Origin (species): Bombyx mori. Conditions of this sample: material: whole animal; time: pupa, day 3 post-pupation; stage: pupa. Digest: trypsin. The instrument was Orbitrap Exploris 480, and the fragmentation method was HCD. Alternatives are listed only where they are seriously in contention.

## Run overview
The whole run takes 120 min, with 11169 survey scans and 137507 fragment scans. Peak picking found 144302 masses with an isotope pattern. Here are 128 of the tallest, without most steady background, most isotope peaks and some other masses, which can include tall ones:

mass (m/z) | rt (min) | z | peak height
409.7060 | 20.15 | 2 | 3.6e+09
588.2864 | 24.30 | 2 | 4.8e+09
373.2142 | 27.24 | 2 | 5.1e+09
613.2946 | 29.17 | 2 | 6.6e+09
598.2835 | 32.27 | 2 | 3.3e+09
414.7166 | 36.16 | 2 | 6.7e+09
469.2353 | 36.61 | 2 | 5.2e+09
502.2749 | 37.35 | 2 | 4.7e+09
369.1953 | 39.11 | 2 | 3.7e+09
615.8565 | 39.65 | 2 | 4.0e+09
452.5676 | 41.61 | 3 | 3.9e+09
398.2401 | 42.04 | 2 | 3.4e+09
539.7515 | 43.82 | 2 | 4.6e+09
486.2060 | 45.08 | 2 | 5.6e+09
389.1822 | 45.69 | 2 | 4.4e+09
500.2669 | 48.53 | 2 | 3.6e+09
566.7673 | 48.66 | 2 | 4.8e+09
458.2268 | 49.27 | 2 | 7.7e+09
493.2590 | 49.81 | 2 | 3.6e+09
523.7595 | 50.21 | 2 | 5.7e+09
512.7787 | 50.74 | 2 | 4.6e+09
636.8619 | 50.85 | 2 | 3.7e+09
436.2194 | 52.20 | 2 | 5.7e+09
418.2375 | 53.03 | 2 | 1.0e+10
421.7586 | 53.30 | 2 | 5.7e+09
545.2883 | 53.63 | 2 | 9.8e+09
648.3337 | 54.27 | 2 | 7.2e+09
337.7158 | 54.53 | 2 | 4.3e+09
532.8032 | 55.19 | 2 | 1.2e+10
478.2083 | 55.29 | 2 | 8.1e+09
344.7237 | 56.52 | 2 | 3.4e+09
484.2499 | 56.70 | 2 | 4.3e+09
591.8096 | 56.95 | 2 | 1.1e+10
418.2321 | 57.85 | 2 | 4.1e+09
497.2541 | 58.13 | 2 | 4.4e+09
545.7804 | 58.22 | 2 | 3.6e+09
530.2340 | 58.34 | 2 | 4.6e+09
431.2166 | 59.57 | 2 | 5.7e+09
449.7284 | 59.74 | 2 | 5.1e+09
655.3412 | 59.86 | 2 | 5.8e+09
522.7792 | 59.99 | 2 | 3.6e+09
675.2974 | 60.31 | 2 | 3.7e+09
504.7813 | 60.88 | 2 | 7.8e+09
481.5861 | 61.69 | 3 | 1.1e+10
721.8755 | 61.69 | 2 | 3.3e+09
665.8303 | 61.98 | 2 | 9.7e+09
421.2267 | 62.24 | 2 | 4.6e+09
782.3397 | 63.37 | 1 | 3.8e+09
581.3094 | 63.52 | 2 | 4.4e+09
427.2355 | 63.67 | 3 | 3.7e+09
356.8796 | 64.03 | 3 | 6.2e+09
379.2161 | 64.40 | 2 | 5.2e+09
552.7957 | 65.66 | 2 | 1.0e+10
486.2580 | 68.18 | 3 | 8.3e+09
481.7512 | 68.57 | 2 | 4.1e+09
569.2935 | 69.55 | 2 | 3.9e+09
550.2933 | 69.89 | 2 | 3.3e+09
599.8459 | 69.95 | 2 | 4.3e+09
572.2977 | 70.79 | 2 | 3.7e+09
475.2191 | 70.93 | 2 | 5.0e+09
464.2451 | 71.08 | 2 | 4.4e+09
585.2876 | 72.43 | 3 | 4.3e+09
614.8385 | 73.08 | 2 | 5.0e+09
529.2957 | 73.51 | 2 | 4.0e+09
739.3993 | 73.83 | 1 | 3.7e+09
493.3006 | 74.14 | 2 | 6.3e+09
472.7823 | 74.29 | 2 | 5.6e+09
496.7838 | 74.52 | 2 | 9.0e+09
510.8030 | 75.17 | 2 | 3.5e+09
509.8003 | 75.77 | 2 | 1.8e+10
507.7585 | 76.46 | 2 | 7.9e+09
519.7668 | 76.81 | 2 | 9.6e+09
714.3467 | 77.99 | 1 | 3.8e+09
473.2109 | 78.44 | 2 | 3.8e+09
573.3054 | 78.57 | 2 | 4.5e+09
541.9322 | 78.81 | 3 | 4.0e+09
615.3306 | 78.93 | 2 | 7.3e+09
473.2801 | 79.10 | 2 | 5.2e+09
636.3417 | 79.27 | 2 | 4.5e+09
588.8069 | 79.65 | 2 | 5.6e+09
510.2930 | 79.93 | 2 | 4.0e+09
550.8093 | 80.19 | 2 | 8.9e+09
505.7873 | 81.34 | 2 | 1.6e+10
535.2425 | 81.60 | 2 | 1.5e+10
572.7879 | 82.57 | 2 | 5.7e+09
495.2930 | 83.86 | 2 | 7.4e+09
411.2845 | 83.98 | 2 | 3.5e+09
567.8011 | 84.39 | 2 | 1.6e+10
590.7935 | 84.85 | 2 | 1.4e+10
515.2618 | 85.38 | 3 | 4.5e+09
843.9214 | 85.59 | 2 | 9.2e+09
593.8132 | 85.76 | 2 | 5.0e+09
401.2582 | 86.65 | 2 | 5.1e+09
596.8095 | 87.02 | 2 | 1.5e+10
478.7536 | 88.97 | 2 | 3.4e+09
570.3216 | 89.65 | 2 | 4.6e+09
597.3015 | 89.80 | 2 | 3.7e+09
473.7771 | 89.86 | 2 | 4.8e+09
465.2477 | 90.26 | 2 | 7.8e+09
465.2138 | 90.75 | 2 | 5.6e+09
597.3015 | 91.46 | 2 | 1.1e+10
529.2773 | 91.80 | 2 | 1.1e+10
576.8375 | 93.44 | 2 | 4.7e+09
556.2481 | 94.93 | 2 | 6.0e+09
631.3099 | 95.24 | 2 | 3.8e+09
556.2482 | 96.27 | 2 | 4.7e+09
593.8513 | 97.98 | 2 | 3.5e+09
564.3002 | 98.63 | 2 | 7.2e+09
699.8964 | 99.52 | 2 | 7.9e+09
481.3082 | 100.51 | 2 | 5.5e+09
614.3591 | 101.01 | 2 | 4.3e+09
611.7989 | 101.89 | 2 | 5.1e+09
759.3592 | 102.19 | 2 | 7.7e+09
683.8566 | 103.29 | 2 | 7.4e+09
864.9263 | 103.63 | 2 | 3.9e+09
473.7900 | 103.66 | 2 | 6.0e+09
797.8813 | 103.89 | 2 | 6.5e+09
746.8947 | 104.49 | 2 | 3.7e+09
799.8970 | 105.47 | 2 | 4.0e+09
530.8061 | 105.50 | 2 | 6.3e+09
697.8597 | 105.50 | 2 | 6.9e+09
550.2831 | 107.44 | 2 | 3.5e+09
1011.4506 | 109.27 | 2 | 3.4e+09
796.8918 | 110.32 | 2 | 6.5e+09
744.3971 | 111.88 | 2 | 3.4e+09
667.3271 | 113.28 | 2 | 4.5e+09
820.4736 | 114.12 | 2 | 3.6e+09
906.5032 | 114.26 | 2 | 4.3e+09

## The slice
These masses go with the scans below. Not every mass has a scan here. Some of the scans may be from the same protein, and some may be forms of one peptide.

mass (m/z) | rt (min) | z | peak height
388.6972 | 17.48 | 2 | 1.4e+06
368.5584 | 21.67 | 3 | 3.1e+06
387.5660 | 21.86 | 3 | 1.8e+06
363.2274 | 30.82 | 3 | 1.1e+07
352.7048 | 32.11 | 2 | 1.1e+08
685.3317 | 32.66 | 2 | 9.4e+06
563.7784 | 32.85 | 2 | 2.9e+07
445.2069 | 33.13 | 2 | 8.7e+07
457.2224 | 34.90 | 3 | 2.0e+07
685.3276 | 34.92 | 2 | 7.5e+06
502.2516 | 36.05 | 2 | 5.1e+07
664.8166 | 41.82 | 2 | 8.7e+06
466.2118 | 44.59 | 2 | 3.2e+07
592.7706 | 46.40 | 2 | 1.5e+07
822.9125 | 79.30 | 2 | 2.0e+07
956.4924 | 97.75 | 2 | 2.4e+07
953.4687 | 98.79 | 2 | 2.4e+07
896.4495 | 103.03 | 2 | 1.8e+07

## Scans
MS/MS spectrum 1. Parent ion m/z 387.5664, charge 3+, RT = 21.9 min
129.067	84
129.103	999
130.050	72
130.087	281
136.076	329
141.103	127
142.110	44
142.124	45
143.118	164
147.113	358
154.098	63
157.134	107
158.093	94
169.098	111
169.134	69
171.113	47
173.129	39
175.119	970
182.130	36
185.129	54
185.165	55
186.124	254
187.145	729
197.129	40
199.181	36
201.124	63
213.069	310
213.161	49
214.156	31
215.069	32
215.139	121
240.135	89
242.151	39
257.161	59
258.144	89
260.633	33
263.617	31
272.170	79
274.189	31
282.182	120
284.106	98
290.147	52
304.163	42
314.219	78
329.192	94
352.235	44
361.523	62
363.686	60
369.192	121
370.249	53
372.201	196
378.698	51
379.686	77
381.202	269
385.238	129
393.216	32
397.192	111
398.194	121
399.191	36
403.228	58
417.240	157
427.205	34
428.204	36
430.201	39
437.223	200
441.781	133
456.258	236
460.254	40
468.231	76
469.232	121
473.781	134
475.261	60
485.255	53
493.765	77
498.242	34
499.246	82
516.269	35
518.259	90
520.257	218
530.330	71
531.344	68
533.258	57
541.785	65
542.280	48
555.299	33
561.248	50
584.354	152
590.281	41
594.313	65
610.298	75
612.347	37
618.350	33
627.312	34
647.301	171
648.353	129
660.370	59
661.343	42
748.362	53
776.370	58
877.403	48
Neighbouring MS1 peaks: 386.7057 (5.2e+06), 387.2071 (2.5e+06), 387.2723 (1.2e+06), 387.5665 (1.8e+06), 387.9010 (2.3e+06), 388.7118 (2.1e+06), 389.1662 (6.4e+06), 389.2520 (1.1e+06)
Peak labels: y1 175.119 | y4 520.257 | y4++ 260.633 | y5 648.353 | y6++ 417.240 | y7++ 473.781 | y8++ 530.330 | b2 215.139 | y1-NH3 158.093 | y4-CH4SO 456.258 | y5-CH4SO 584.354 | y6-CH4SO++ 385.238 | y7-CH4SO++ 441.781 | b2-H2O 197.129 | a2 187.145
Interpretation: TIIK[Carbamidomethyl]KPTM[Oxidation]R (0.70)
From: Antichymotrypsin-1 (Q03383), if the peptide is right

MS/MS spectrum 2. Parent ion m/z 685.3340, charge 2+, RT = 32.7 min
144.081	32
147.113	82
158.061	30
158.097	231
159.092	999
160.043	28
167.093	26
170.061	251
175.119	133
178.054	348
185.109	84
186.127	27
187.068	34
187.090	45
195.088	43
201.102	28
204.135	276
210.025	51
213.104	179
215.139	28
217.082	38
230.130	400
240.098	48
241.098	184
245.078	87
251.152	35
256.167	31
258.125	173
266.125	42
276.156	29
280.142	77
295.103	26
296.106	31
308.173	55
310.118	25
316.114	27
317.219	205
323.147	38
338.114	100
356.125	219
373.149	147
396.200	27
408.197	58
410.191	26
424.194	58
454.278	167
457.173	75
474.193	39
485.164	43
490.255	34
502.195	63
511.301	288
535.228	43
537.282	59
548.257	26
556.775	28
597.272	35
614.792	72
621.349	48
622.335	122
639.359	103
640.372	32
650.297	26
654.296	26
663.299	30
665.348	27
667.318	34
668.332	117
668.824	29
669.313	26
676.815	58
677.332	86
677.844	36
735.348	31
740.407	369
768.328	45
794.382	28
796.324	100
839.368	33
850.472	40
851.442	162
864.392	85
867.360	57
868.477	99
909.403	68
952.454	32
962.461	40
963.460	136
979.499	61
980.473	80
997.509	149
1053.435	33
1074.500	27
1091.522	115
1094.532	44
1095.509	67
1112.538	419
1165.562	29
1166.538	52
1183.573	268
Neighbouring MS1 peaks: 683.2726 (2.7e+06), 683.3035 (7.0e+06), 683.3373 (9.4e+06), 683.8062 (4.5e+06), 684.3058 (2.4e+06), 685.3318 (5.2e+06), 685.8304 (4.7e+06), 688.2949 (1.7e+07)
Peak labels: none made
Interpretation: unidentified

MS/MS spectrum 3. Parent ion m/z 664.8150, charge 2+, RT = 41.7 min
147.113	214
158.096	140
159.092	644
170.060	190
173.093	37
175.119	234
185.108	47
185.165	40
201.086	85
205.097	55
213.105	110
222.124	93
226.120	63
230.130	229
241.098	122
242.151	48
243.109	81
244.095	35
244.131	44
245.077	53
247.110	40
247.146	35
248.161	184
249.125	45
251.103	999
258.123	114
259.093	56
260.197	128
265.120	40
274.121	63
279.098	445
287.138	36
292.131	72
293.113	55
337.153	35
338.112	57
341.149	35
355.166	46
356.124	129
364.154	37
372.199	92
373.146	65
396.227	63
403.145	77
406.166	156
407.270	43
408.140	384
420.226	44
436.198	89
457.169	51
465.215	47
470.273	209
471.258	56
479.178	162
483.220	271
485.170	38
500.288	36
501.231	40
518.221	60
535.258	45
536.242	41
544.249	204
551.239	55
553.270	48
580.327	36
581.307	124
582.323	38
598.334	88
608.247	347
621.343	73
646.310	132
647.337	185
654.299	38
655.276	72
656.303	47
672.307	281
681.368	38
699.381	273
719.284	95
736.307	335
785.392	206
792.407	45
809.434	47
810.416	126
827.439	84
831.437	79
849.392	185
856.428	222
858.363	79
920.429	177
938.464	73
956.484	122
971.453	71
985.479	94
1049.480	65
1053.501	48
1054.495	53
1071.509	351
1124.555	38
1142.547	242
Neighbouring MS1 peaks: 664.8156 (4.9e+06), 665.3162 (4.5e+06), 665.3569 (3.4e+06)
Peak labels: y1 147.113 | y2 260.197 | y4 470.273 | y5 598.334 | y6 699.381 | y7 827.439 | y8 956.484 | y9 1071.509 | y10 1142.547 | b2 258.123 | y3-NH3 396.227 | y5-NH3 581.307 | y6-H2O 681.368 | y7-H2O 809.434 | y7-NH3 810.416 | y8-H2O 938.464 | y9-H2O 1053.501 | a2 230.130 | parent-NH3++ 656.303 | imm(W) 159.092 | y9-H2O M+1 1054.495
Interpretation: WADEQTQGH[Oxidation]IK (0.75)
From: Antichymotrypsin-1 (Q03383), if the peptide is right

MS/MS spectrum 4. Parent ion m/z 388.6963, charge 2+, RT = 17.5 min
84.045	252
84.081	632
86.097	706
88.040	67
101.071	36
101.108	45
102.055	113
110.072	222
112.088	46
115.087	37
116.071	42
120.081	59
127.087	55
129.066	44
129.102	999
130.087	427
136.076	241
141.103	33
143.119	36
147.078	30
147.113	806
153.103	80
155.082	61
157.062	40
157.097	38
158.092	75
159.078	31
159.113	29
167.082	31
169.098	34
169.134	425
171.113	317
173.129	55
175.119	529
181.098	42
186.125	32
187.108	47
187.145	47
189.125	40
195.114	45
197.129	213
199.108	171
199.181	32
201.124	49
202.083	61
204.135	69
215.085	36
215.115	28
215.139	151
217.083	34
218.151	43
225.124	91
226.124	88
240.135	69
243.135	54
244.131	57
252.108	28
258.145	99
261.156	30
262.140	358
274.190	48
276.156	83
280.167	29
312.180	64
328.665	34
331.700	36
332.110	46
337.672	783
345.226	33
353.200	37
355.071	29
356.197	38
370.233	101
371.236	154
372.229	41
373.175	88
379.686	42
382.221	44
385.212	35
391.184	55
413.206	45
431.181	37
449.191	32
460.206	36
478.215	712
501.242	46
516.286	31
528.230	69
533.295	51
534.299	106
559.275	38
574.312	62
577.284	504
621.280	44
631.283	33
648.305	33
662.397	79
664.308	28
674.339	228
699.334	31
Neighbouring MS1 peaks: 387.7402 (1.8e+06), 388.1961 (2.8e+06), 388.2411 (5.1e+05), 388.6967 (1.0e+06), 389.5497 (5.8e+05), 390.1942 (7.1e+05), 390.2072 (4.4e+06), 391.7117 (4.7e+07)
Peak labels: y1 147.113 | y2 262.140 | y3 391.184 | y4 478.215 | y5 577.284 | y6 674.339 | y6++ 337.672 | b2 199.108 | b4 385.212 | y1-H2O 129.102 | y1-NH3 130.087 | y2-H2O 244.131 | y3-H2O 373.175 | y4-H2O 460.206 | y5-H2O 559.275 | y6-H2O++ 328.665 | b2-H2O 181.098 | b3-H2O 280.167 | a2 171.113 | parent-NH3++ 379.686 | internal SED 332.110 | internal PVSE 413.206 | internal VSED 431.181 | internal PVSED 528.230 | imm(E-H2O) 84.045 | imm(K-NH3) 84.081 | imm(D) 88.040 | imm(K) 101.108 | imm(E) 102.055
Interpretation: TPVSEDK isolated at M+1 (0.99)
From: Antichymotrypsin-1 (Q03383)

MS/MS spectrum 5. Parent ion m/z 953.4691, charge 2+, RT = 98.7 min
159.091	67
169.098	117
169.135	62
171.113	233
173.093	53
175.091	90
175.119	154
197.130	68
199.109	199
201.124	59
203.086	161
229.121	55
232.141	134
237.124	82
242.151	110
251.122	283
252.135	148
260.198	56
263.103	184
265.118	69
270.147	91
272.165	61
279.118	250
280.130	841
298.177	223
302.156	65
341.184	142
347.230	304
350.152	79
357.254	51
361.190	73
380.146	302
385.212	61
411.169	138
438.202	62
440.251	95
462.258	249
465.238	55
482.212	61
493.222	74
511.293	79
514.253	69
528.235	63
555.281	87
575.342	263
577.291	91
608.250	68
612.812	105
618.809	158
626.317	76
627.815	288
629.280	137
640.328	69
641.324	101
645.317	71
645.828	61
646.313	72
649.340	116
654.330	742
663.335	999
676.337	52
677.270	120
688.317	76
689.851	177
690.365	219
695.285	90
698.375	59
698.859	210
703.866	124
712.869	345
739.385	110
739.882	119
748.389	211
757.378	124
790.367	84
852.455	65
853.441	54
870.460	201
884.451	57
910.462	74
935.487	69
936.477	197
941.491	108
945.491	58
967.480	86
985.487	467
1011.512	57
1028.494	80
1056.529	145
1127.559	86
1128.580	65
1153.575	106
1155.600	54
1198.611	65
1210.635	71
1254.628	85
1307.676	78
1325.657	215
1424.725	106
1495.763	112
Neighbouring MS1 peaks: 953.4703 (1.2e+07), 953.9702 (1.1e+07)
Peak labels: y2 280.130 | y3 411.169 | y4 482.212 | b2 199.109 | b3 298.177 | b4 385.212 | b5 514.253 | b6 629.280 | b7 757.378 | b8 870.460 | b9 985.487 | b11 1153.575 | b11++ 577.291 | b12 1254.628 | b12++ 627.815 | b13 1325.657 | b13++ 663.335 | b14 1424.725 | b14++ 712.869 | b15 1495.763 | b15++ 748.389 | y2-NH3 263.103 | b8-H2O 852.455 | b8-NH3 853.441 | b9-H2O 967.480 | b12-H2O++ 618.809 | b13-H2O++ 654.330 | b14-H2O++ 703.866 | b15-H2O++ 739.385 | b15-NH3++ 739.882 | a2 171.113 | internal PA 169.098 | internal PV-CO 169.135 | internal AT 173.093 | internal AM-CO 175.091 | internal PV 197.130 | internal ID-CO 201.124 | internal AM 203.086 | internal ID 229.121 | internal AVA 242.151 | internal MF-CO 251.122 | internal PAT-H2O 252.135 | internal PAT 270.147 | internal MF 279.118 | internal VAM 302.156 | internal PATA 341.184 | internal AMF 350.152 | internal PATAV 440.251 | internal PATAVA 511.293 | internal PVSED 528.235
Interpretation: TPVSEDKIDPATAVAMFN (0.99)
From: Antichymotrypsin-1 (Q03383)

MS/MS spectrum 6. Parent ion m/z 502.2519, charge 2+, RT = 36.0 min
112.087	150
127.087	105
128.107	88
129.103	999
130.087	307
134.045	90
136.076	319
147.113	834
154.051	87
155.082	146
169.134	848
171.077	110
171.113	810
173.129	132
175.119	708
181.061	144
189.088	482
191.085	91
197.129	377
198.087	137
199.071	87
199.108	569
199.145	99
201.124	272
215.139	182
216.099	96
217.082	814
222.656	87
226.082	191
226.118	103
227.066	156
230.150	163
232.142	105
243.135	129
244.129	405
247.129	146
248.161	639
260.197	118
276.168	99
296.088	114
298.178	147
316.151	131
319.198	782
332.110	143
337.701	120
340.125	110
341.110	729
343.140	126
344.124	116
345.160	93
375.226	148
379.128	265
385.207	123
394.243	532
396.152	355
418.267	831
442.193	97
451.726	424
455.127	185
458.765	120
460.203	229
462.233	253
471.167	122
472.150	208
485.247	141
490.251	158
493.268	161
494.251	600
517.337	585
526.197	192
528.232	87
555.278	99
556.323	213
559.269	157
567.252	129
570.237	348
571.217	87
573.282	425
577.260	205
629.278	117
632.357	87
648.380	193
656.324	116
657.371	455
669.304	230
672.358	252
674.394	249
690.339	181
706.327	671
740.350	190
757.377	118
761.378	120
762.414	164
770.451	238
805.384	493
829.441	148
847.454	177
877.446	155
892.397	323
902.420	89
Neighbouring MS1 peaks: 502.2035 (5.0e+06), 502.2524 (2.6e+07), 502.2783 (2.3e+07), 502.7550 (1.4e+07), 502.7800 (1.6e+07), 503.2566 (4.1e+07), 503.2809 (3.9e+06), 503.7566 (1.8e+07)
Compared with scan 5, this peptide measures about 902.43 Da lighter. The peaks in common include scan 5's b2, b3, b4, b6 and b7.
Peak labels: y1 134.045 | y2 247.129 | y3 375.226 | y4 490.251 | y6 706.327 | y7 805.384 | y8++ 451.726 | b2 199.108 | b3 298.178 | b4 385.207 | b6 629.278 | b7 757.377 | b7-NH3 740.350 | a2 171.113
Interpretation: TPVSEDKID (0.99)
From: Antichymotrypsin-1 (Q03383)

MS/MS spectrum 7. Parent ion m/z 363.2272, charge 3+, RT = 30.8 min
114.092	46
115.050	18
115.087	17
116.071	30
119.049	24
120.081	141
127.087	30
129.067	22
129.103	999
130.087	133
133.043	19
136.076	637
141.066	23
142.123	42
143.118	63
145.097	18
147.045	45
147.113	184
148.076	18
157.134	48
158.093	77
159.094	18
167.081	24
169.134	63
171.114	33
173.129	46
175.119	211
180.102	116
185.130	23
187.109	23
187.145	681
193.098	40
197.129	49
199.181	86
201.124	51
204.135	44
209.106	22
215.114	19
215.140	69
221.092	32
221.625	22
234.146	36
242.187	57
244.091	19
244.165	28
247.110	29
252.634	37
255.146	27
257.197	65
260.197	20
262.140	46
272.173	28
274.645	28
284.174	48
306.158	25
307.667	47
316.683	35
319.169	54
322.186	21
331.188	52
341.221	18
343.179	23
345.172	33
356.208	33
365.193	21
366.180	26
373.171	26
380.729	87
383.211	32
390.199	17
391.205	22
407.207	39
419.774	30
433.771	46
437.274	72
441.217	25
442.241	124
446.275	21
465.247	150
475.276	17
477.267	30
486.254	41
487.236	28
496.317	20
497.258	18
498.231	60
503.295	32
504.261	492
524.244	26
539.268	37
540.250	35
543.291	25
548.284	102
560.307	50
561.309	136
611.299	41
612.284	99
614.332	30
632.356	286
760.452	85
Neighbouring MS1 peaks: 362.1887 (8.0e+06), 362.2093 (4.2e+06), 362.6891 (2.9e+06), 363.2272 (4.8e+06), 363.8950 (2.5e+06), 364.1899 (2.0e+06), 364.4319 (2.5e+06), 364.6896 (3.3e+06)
Peak labels: y1 175.119 | y2 306.158 | y3 407.207 | y4 504.261 | y4++ 252.634 | y5 632.356 | y5++ 316.683 | y6 760.452 | y6++ 380.729 | y7++ 437.274 | b2 215.140 | y1-NH3 158.093 | y4-H2O 486.254 | y4-NH3 487.236 | b2-H2O 197.129 | a2 187.145 | y1-NH3 M+1 159.094
Interpretation: TIIKKPTMR (0.99)
From: Antichymotrypsin-1 (Q03383)

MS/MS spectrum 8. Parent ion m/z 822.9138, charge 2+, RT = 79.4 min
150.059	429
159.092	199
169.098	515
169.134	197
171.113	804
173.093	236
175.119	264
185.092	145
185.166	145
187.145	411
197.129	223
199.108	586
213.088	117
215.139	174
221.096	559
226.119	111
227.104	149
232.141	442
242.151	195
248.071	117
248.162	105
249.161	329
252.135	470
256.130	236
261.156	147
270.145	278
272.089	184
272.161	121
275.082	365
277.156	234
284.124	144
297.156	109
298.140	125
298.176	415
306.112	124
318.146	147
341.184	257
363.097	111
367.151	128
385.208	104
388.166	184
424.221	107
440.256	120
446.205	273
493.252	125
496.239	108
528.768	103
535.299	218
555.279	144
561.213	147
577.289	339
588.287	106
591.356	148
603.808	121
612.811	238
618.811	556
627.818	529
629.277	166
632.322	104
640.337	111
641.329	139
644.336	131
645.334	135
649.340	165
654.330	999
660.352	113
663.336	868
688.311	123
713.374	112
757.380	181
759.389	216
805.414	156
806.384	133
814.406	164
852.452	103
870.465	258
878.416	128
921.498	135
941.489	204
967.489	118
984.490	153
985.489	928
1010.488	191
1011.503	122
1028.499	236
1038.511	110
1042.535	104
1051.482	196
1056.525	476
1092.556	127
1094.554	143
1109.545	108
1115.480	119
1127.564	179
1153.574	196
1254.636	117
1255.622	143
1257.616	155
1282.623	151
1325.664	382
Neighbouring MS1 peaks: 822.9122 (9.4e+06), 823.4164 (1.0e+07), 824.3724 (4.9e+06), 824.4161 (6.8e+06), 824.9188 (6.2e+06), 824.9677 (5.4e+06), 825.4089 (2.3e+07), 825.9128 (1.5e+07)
Relative to scan 5, the neutral mass is about 261.11 Da lighter. Recurring here: scan 5's b8, b9, b11, b11++, b12, b12++, b13 and b13++. Moved by the same mass: scan 5's y3 to 150.059 (y1 here), y4 to 221.096 (y2 here).
Peak labels: y1 150.059 | y2 221.096 | y7 660.352 | b2 199.108 | b3 298.176 | b4 385.208 | b6 629.277 | b7 757.380 | b8 870.465 | b9 985.489 | b9++ 493.252 | b11 1153.574 | b11++ 577.289 | b12 1254.636 | b12++ 627.818 | b13 1325.664 | b13++ 663.336 | b5-H2O 496.239 | b8-H2O 852.452 | b9-H2O 967.489 | b12-H2O++ 618.811 | b13-H2O++ 654.330 | a2 171.113 | parent-NH3++ 814.406 | internal AVA 242.151 | internal PAT-H2O 252.135 | internal PAT 270.145 | internal TAV 272.161 | internal DPA 284.124 | internal PATA 341.184
Interpretation: TPVSEDKIDPATAVAM (0.98)
From: Antichymotrypsin-1 (Q03383)

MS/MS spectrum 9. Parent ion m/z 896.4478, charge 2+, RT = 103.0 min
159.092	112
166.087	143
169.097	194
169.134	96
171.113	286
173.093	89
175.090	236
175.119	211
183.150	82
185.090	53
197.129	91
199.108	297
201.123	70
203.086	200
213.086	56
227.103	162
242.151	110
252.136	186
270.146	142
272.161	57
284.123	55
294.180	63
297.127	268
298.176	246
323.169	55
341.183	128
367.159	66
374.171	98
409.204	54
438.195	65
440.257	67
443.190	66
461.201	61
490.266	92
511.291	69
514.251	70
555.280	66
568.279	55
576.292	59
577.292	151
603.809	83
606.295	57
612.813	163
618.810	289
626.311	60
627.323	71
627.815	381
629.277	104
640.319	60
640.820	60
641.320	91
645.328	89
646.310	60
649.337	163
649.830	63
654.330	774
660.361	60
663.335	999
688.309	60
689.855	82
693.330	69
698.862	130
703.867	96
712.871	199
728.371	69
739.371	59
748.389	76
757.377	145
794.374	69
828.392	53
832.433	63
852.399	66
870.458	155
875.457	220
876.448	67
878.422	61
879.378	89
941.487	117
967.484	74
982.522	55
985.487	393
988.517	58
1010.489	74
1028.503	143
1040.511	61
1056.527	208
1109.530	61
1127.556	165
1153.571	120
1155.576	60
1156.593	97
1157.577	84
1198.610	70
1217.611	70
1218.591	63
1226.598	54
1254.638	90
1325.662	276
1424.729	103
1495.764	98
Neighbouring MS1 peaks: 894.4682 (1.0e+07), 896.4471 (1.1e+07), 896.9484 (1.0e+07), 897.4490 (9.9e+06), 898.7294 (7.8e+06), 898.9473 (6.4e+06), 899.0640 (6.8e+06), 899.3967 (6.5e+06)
Relative to scan 5, this peptide measures about 114.04 Da lighter. Recurring here: that scan's b11++, b12++, b13, b13++, b14, b14++, b15 and b15++. Moved by the same mass: that scan's y2 to 166.087 (y1 here), y3 to 297.127 (y2 here).
Peak labels: y1 166.087 | y2 297.127 | b2 199.108 | b3 298.176 | b5 514.251 | b6 629.277 | b7 757.377 | b8 870.458 | b9 985.487 | b11 1153.571 | b11++ 577.292 | b12++ 627.815 | b13 1325.662 | b13++ 663.335 | b14 1424.729 | b14++ 712.871 | b15 1495.764 | b15++ 748.389 | b7-H2O 739.371 | b9-H2O 967.484 | b12-H2O++ 618.810 | b13-H2O++ 654.330 | b14-H2O++ 703.867 | a2 171.113 | internal PA 169.097 | internal PV-CO 169.134 | internal AT 173.093 | internal AM-CO 175.090 | internal DP-CO 185.090 | internal PV 197.129 | internal AM 203.086 | internal DP 213.086 | internal AVA 242.151 | internal PAT-H2O 252.136 | internal PAT 270.146 | internal TAV 272.161 | internal DPA 284.123 | internal PATA 341.183 | internal PATAVA 511.291
Interpretation: TPVSEDKIDPATAVAMF (0.99)
From: Antichymotrypsin-1 (Q03383)

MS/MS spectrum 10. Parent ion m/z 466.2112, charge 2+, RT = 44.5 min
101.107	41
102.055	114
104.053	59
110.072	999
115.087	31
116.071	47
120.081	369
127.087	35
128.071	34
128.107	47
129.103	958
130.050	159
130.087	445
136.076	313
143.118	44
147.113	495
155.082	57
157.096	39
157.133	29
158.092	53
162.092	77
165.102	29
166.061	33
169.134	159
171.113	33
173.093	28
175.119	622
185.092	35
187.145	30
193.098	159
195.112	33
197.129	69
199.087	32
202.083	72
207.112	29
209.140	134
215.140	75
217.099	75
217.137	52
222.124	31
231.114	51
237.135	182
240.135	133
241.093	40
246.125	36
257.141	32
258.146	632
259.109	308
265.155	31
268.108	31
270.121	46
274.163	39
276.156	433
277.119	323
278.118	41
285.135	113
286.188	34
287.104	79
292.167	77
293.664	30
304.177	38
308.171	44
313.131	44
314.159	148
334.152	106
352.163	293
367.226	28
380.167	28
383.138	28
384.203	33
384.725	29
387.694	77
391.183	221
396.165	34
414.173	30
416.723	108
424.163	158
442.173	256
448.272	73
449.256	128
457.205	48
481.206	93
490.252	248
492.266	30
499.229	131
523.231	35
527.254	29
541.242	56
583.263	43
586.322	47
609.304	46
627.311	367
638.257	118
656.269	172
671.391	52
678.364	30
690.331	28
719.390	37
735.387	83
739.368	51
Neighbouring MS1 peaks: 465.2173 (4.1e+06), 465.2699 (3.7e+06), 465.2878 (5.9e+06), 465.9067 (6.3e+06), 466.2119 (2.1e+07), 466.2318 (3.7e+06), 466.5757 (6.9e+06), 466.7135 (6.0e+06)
Peak labels: y1 147.113 | y2 276.156 | y3 391.183 | y4 490.252 | y5 627.311 | y5++ 314.159 | y6++ 387.694 | b3 442.173 | b4 541.242 | b5 656.269 | y1-H2O 129.103 | y1-NH3 130.087 | y2-H2O 258.146 | y5-H2O 609.304 | b2-H2O 287.104 | b3-H2O 424.163 | b4-H2O 523.231 | b5-H2O 638.257 | a1 130.050 | a2 277.119 | parent-H2O++ 457.205 | internal HV-CO 209.140 | internal HV 237.135 | internal FH-CO 257.141 | internal FH 285.135 | internal HVD 352.163 | internal FHV 384.203 | internal HVDE 481.206 | internal FHVD 499.229 | imm(K) 101.107 | imm(E) 102.055 | imm(H) 110.072 | imm(F) 120.081
Interpretation: [Acetyl]-DFHVDEK (0.75)
From: Antichymotrypsin-1 (Q03383), if the peptide is right

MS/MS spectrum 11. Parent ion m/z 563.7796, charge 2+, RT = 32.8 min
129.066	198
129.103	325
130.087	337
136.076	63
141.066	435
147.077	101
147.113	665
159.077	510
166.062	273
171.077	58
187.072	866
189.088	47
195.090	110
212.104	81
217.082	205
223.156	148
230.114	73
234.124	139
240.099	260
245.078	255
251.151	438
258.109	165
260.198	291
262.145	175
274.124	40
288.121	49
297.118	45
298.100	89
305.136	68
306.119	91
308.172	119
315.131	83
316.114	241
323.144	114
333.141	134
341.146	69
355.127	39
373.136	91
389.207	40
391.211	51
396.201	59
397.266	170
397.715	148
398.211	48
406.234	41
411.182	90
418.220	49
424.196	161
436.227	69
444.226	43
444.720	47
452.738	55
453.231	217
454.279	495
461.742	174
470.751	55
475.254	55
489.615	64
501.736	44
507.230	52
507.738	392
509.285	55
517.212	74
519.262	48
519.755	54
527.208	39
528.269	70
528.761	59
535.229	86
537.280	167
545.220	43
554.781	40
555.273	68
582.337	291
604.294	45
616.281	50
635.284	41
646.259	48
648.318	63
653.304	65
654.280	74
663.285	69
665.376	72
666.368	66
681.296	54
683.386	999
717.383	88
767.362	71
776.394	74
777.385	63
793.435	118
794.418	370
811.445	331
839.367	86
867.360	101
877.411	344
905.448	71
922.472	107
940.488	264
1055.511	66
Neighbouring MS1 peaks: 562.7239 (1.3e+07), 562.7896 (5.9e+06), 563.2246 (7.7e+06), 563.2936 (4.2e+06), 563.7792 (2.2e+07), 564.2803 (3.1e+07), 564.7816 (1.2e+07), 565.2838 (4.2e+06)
Peak labels: y1 147.113 | y2 260.198 | y4 454.279 | y5 582.337 | y6 683.386 | y7 811.445 | y8 940.488 | y8++ 470.751 | y9 1055.511 | b2 187.072 | b3 316.114 | b5 545.220 | b8 867.360 | y1-H2O 129.103 | y1-NH3 130.087 | y6-H2O 665.376 | y7-H2O 793.435 | y7-NH3 794.418 | y7-NH3++ 397.715 | y8-H2O 922.472 | y8-H2O++ 461.742 | b5-H2O 527.208 | a2 159.077 | a3 288.121 | a8 839.367 | internal GH 195.090 | internal QT-H2O 212.104 | internal DE-CO 217.082 | internal HI-CO 223.156 | internal QT 230.114 | internal EQ-H2O 240.099 | internal DE 245.078 | internal HI 251.151 | internal EQ 258.109 | internal GHI 308.172 | internal DEQ-H2O 355.127 | internal DEQ 373.136 | internal TQGH 424.196
Interpretation: ADEQTQGHIK (0.99)
From: Antichymotrypsin-1 (Q03383)

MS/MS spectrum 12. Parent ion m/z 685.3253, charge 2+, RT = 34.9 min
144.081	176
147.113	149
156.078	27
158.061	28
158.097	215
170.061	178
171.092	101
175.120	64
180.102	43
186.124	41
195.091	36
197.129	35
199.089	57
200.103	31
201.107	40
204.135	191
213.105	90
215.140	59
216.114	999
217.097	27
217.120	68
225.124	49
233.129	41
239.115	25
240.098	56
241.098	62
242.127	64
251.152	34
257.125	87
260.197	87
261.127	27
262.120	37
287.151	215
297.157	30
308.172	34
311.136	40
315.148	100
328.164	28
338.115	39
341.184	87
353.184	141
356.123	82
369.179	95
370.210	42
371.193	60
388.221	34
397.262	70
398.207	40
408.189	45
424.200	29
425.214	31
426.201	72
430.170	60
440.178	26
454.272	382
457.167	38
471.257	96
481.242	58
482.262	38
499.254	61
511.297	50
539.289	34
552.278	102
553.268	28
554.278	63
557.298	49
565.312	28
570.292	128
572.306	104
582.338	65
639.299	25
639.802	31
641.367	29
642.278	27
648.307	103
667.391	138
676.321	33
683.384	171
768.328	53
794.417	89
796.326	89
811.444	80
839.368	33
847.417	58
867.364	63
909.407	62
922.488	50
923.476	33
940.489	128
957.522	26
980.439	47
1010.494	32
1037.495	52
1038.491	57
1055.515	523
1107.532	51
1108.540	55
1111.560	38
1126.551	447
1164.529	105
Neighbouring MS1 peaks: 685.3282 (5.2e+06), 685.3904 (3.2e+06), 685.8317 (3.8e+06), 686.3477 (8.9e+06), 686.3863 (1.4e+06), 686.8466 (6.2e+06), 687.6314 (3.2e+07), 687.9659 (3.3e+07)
Against scan 11, this peptide measures about 243.09 Da heavier. Recurring here: that scan's y1, y2, y4, y5, y6, y7, y8 and y9. Moved by the same mass: that scan's b2 to 430.170 (b3 here).
Peak labels: y1 147.113 | y2 260.197 | y3 397.262 | y4 454.272 | y5 582.338 | y6 683.384 | y7 811.444 | y8 940.489 | y9 1055.515 | y10 1126.551 | b2 315.148 | b3 430.170 | y5-NH3 565.312 | y7-NH3 794.417 | y8-H2O 922.488 | y9-H2O 1037.495 | y9-NH3 1038.491 | y10-H2O 1108.540 | a1 216.114 | a2 287.151 | parent-H2O++ 676.321 | internal HI 251.152 | internal GHI 308.172 | a1 M+1 217.120
Interpretation: [Carbamidomethyl]-WADEQTQGHIK (0.85)
From: Antichymotrypsin-1 (Q03383)

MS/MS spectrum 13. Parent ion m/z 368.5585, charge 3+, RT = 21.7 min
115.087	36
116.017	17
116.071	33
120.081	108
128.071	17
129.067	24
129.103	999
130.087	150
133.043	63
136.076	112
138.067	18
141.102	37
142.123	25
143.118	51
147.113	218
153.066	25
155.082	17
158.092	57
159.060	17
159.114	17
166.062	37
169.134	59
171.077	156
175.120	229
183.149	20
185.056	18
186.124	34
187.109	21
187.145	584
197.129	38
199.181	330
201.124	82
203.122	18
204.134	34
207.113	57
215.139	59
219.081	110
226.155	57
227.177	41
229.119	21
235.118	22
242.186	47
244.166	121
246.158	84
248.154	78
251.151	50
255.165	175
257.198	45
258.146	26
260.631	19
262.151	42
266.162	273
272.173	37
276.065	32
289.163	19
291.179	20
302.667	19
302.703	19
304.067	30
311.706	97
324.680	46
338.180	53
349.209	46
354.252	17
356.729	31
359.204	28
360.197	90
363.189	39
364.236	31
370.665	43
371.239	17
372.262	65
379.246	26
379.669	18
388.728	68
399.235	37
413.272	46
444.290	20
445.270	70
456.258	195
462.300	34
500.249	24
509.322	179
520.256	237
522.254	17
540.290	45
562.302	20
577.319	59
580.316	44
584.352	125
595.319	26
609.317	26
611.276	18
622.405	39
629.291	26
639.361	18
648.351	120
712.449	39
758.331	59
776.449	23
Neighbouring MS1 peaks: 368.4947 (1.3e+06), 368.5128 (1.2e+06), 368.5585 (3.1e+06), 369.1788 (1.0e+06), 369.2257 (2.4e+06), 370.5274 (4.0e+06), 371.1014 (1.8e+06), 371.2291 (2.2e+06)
Relative to scan 7, the neutral mass is about 15.99 Da heavier. Shared peaks include that scan's b2 and y1. Shifted by that mass, divided by the ion's charge: that scan's y4 to 520.256, y4++ to 260.631, y5 to 648.351, y5++ to 324.680, y6 to 776.449.
Peak labels: y1 175.120 | y4 520.256 | y4++ 260.631 | y5 648.351 | y5++ 324.680 | y6 776.449 | y6++ 388.728 | y7++ 445.270 | b2 215.139 | y1-NH3 158.092 | y2-NH3++ 153.066 | y3-CH4SO 359.204 | y4-CH4SO 456.258 | y5-CH4SO 584.352 | y6-CH4SO 712.449 | y6-CH4SO++ 356.729 | y7-CH4SO++ 413.272 | b2-H2O 197.129 | a2 187.145 | internal KKP 354.252
Interpretation: TIIKKPTM[Oxidation]R (0.95)
From: Antichymotrypsin-1 (Q03383)

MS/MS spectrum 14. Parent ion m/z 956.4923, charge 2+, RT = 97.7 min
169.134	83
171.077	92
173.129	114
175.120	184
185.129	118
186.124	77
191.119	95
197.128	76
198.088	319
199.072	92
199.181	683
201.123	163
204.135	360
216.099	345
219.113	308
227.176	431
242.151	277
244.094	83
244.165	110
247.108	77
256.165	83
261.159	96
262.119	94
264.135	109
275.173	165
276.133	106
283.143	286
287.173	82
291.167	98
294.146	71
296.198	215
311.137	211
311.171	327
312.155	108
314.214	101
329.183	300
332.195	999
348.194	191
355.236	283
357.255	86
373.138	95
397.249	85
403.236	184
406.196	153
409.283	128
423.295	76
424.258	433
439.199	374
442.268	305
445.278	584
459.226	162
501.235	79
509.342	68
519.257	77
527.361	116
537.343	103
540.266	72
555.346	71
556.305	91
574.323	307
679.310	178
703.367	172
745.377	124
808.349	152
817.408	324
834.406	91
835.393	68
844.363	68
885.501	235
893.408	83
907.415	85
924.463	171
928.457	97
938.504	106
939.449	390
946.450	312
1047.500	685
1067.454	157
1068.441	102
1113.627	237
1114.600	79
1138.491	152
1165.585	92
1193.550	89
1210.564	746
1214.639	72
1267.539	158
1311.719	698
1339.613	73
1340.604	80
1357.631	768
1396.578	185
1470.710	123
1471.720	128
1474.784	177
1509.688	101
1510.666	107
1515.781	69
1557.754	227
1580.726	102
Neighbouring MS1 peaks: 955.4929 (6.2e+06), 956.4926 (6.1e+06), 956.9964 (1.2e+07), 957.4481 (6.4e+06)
Peak labels: none made
Interpretation: not identified

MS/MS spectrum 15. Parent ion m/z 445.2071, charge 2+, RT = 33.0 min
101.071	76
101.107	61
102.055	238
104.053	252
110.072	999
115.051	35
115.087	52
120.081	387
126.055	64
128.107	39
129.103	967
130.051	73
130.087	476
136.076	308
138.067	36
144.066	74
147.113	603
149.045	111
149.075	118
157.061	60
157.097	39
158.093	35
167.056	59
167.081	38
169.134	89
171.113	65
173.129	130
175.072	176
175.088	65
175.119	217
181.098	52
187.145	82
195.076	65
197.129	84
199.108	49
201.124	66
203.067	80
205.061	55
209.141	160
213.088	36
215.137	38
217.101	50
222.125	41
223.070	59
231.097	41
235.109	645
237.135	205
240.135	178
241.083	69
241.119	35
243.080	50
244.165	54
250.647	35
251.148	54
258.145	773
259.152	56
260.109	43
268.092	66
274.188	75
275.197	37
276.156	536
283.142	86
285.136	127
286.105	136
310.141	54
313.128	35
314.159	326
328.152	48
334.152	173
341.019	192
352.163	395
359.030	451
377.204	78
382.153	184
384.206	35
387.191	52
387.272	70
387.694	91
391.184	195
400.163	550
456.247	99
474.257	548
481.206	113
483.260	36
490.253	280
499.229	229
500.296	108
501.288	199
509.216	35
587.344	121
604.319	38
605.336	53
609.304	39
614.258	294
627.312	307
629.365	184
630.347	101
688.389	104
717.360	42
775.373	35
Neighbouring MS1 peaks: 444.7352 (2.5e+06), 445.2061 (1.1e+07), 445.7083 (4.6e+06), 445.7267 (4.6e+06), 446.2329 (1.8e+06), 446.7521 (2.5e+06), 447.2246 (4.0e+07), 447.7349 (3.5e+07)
Peak labels: y1 147.113 | y2 276.156 | y3 391.184 | y4 490.253 | y5 627.312 | y5++ 314.159 | y6++ 387.694 | b3 400.163 | b4 499.229 | b5 614.258 | y1-H2O 129.103 | y1-NH3 130.087 | y2-H2O 258.145 | y5-H2O 609.304 | b3-H2O 382.153 | a2 235.109 | internal HV-CO 209.141 | internal HV 237.135 | internal FH 285.136 | internal HVD 352.163 | internal FHV 384.206 | internal HVDE 481.206 | imm(K) 101.107 | imm(E) 102.055 | imm(H) 110.072 | imm(F) 120.081
Interpretation: DFHVDEK (0.99)
From: Antichymotrypsin-1 (Q03383)

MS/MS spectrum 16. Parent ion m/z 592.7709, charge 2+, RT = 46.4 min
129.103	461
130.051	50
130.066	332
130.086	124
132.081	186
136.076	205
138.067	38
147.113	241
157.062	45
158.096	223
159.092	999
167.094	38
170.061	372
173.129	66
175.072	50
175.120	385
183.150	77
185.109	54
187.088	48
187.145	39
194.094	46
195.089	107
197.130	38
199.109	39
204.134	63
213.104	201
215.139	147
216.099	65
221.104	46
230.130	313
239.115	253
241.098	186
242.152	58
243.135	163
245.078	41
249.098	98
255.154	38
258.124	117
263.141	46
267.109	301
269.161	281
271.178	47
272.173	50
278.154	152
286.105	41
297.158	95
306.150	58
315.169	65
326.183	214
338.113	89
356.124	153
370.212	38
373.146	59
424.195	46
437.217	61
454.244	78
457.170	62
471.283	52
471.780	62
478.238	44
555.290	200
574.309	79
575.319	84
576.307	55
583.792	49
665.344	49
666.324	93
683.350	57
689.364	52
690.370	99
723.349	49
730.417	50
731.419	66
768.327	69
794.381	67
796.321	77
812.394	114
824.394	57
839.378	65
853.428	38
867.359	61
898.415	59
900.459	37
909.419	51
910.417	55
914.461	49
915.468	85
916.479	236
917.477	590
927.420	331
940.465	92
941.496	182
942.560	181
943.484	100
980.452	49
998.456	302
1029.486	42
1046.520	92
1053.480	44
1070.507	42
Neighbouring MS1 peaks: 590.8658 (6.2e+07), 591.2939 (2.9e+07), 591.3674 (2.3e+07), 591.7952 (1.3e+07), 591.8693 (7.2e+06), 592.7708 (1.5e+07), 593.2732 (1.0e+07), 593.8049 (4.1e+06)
Peak labels: y2 269.161 | y3 326.183 | y4 454.244 | y5 555.290 | y6 683.350 | y7 812.394 | y8 927.420 | y9 998.456 | b2 258.124 | y4-NH3 437.217 | y6-H2O 665.344 | y6-NH3 666.324 | y7-H2O 794.381 | y9-H2O 980.452 | a2 230.130 | internal TQGH 424.195 | imm(W) 159.092
Interpretation: WADEQTQGHI (0.99)
From: Antichymotrypsin-1 (Q03383)

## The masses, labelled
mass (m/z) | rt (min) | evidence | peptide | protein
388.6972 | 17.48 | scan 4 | TPVSEDK isolated at M+1 | Antichymotrypsin-1 (Q03383)
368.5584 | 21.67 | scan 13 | TIIKKPTM[Oxidation]R | Antichymotrypsin-1 (Q03383)
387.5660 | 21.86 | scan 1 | TIIK[Carbamidomethyl]KPTM[Oxidation]R (uncertain) | Antichymotrypsin-1 (Q03383), if the peptide is right
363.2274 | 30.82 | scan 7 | TIIKKPTMR | Antichymotrypsin-1 (Q03383)
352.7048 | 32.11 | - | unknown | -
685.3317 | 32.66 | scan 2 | unknown | -
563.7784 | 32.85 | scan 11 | ADEQTQGHIK | Antichymotrypsin-1 (Q03383)
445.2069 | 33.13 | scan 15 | DFHVDEK | Antichymotrypsin-1 (Q03383)
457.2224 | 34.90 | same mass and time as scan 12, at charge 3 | [Carbamidomethyl]-WADEQTQGHIK | Antichymotrypsin-1 (Q03383)
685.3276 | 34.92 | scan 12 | [Carbamidomethyl]-WADEQTQGHIK | Antichymotrypsin-1 (Q03383)
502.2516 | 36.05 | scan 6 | TPVSEDKID | Antichymotrypsin-1 (Q03383)
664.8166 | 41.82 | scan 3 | WADEQTQGH[Oxidation]IK (uncertain) | Antichymotrypsin-1 (Q03383), if the peptide is right
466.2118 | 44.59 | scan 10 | [Acetyl]-DFHVDEK (uncertain) | Antichymotrypsin-1 (Q03383), if the peptide is right
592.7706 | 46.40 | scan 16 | WADEQTQGHI | Antichymotrypsin-1 (Q03383)
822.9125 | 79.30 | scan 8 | TPVSEDKIDPATAVAM | Antichymotrypsin-1 (Q03383)
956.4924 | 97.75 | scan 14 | unknown | -
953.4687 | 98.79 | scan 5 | TPVSEDKIDPATAVAMFN | Antichymotrypsin-1 (Q03383)
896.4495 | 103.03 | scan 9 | TPVSEDKIDPATAVAMF | Antichymotrypsin-1 (Q03383)

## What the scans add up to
- Scans 4, 5, 6, 7, 8, 9, 11, 12, 13, 15 and 16: 10 peptides of Antichymotrypsin-1 (Q03383). These scans cover residues 157-185 and 206-221 of its 400 residues. Scans 1, 3 and 10 may belong here too.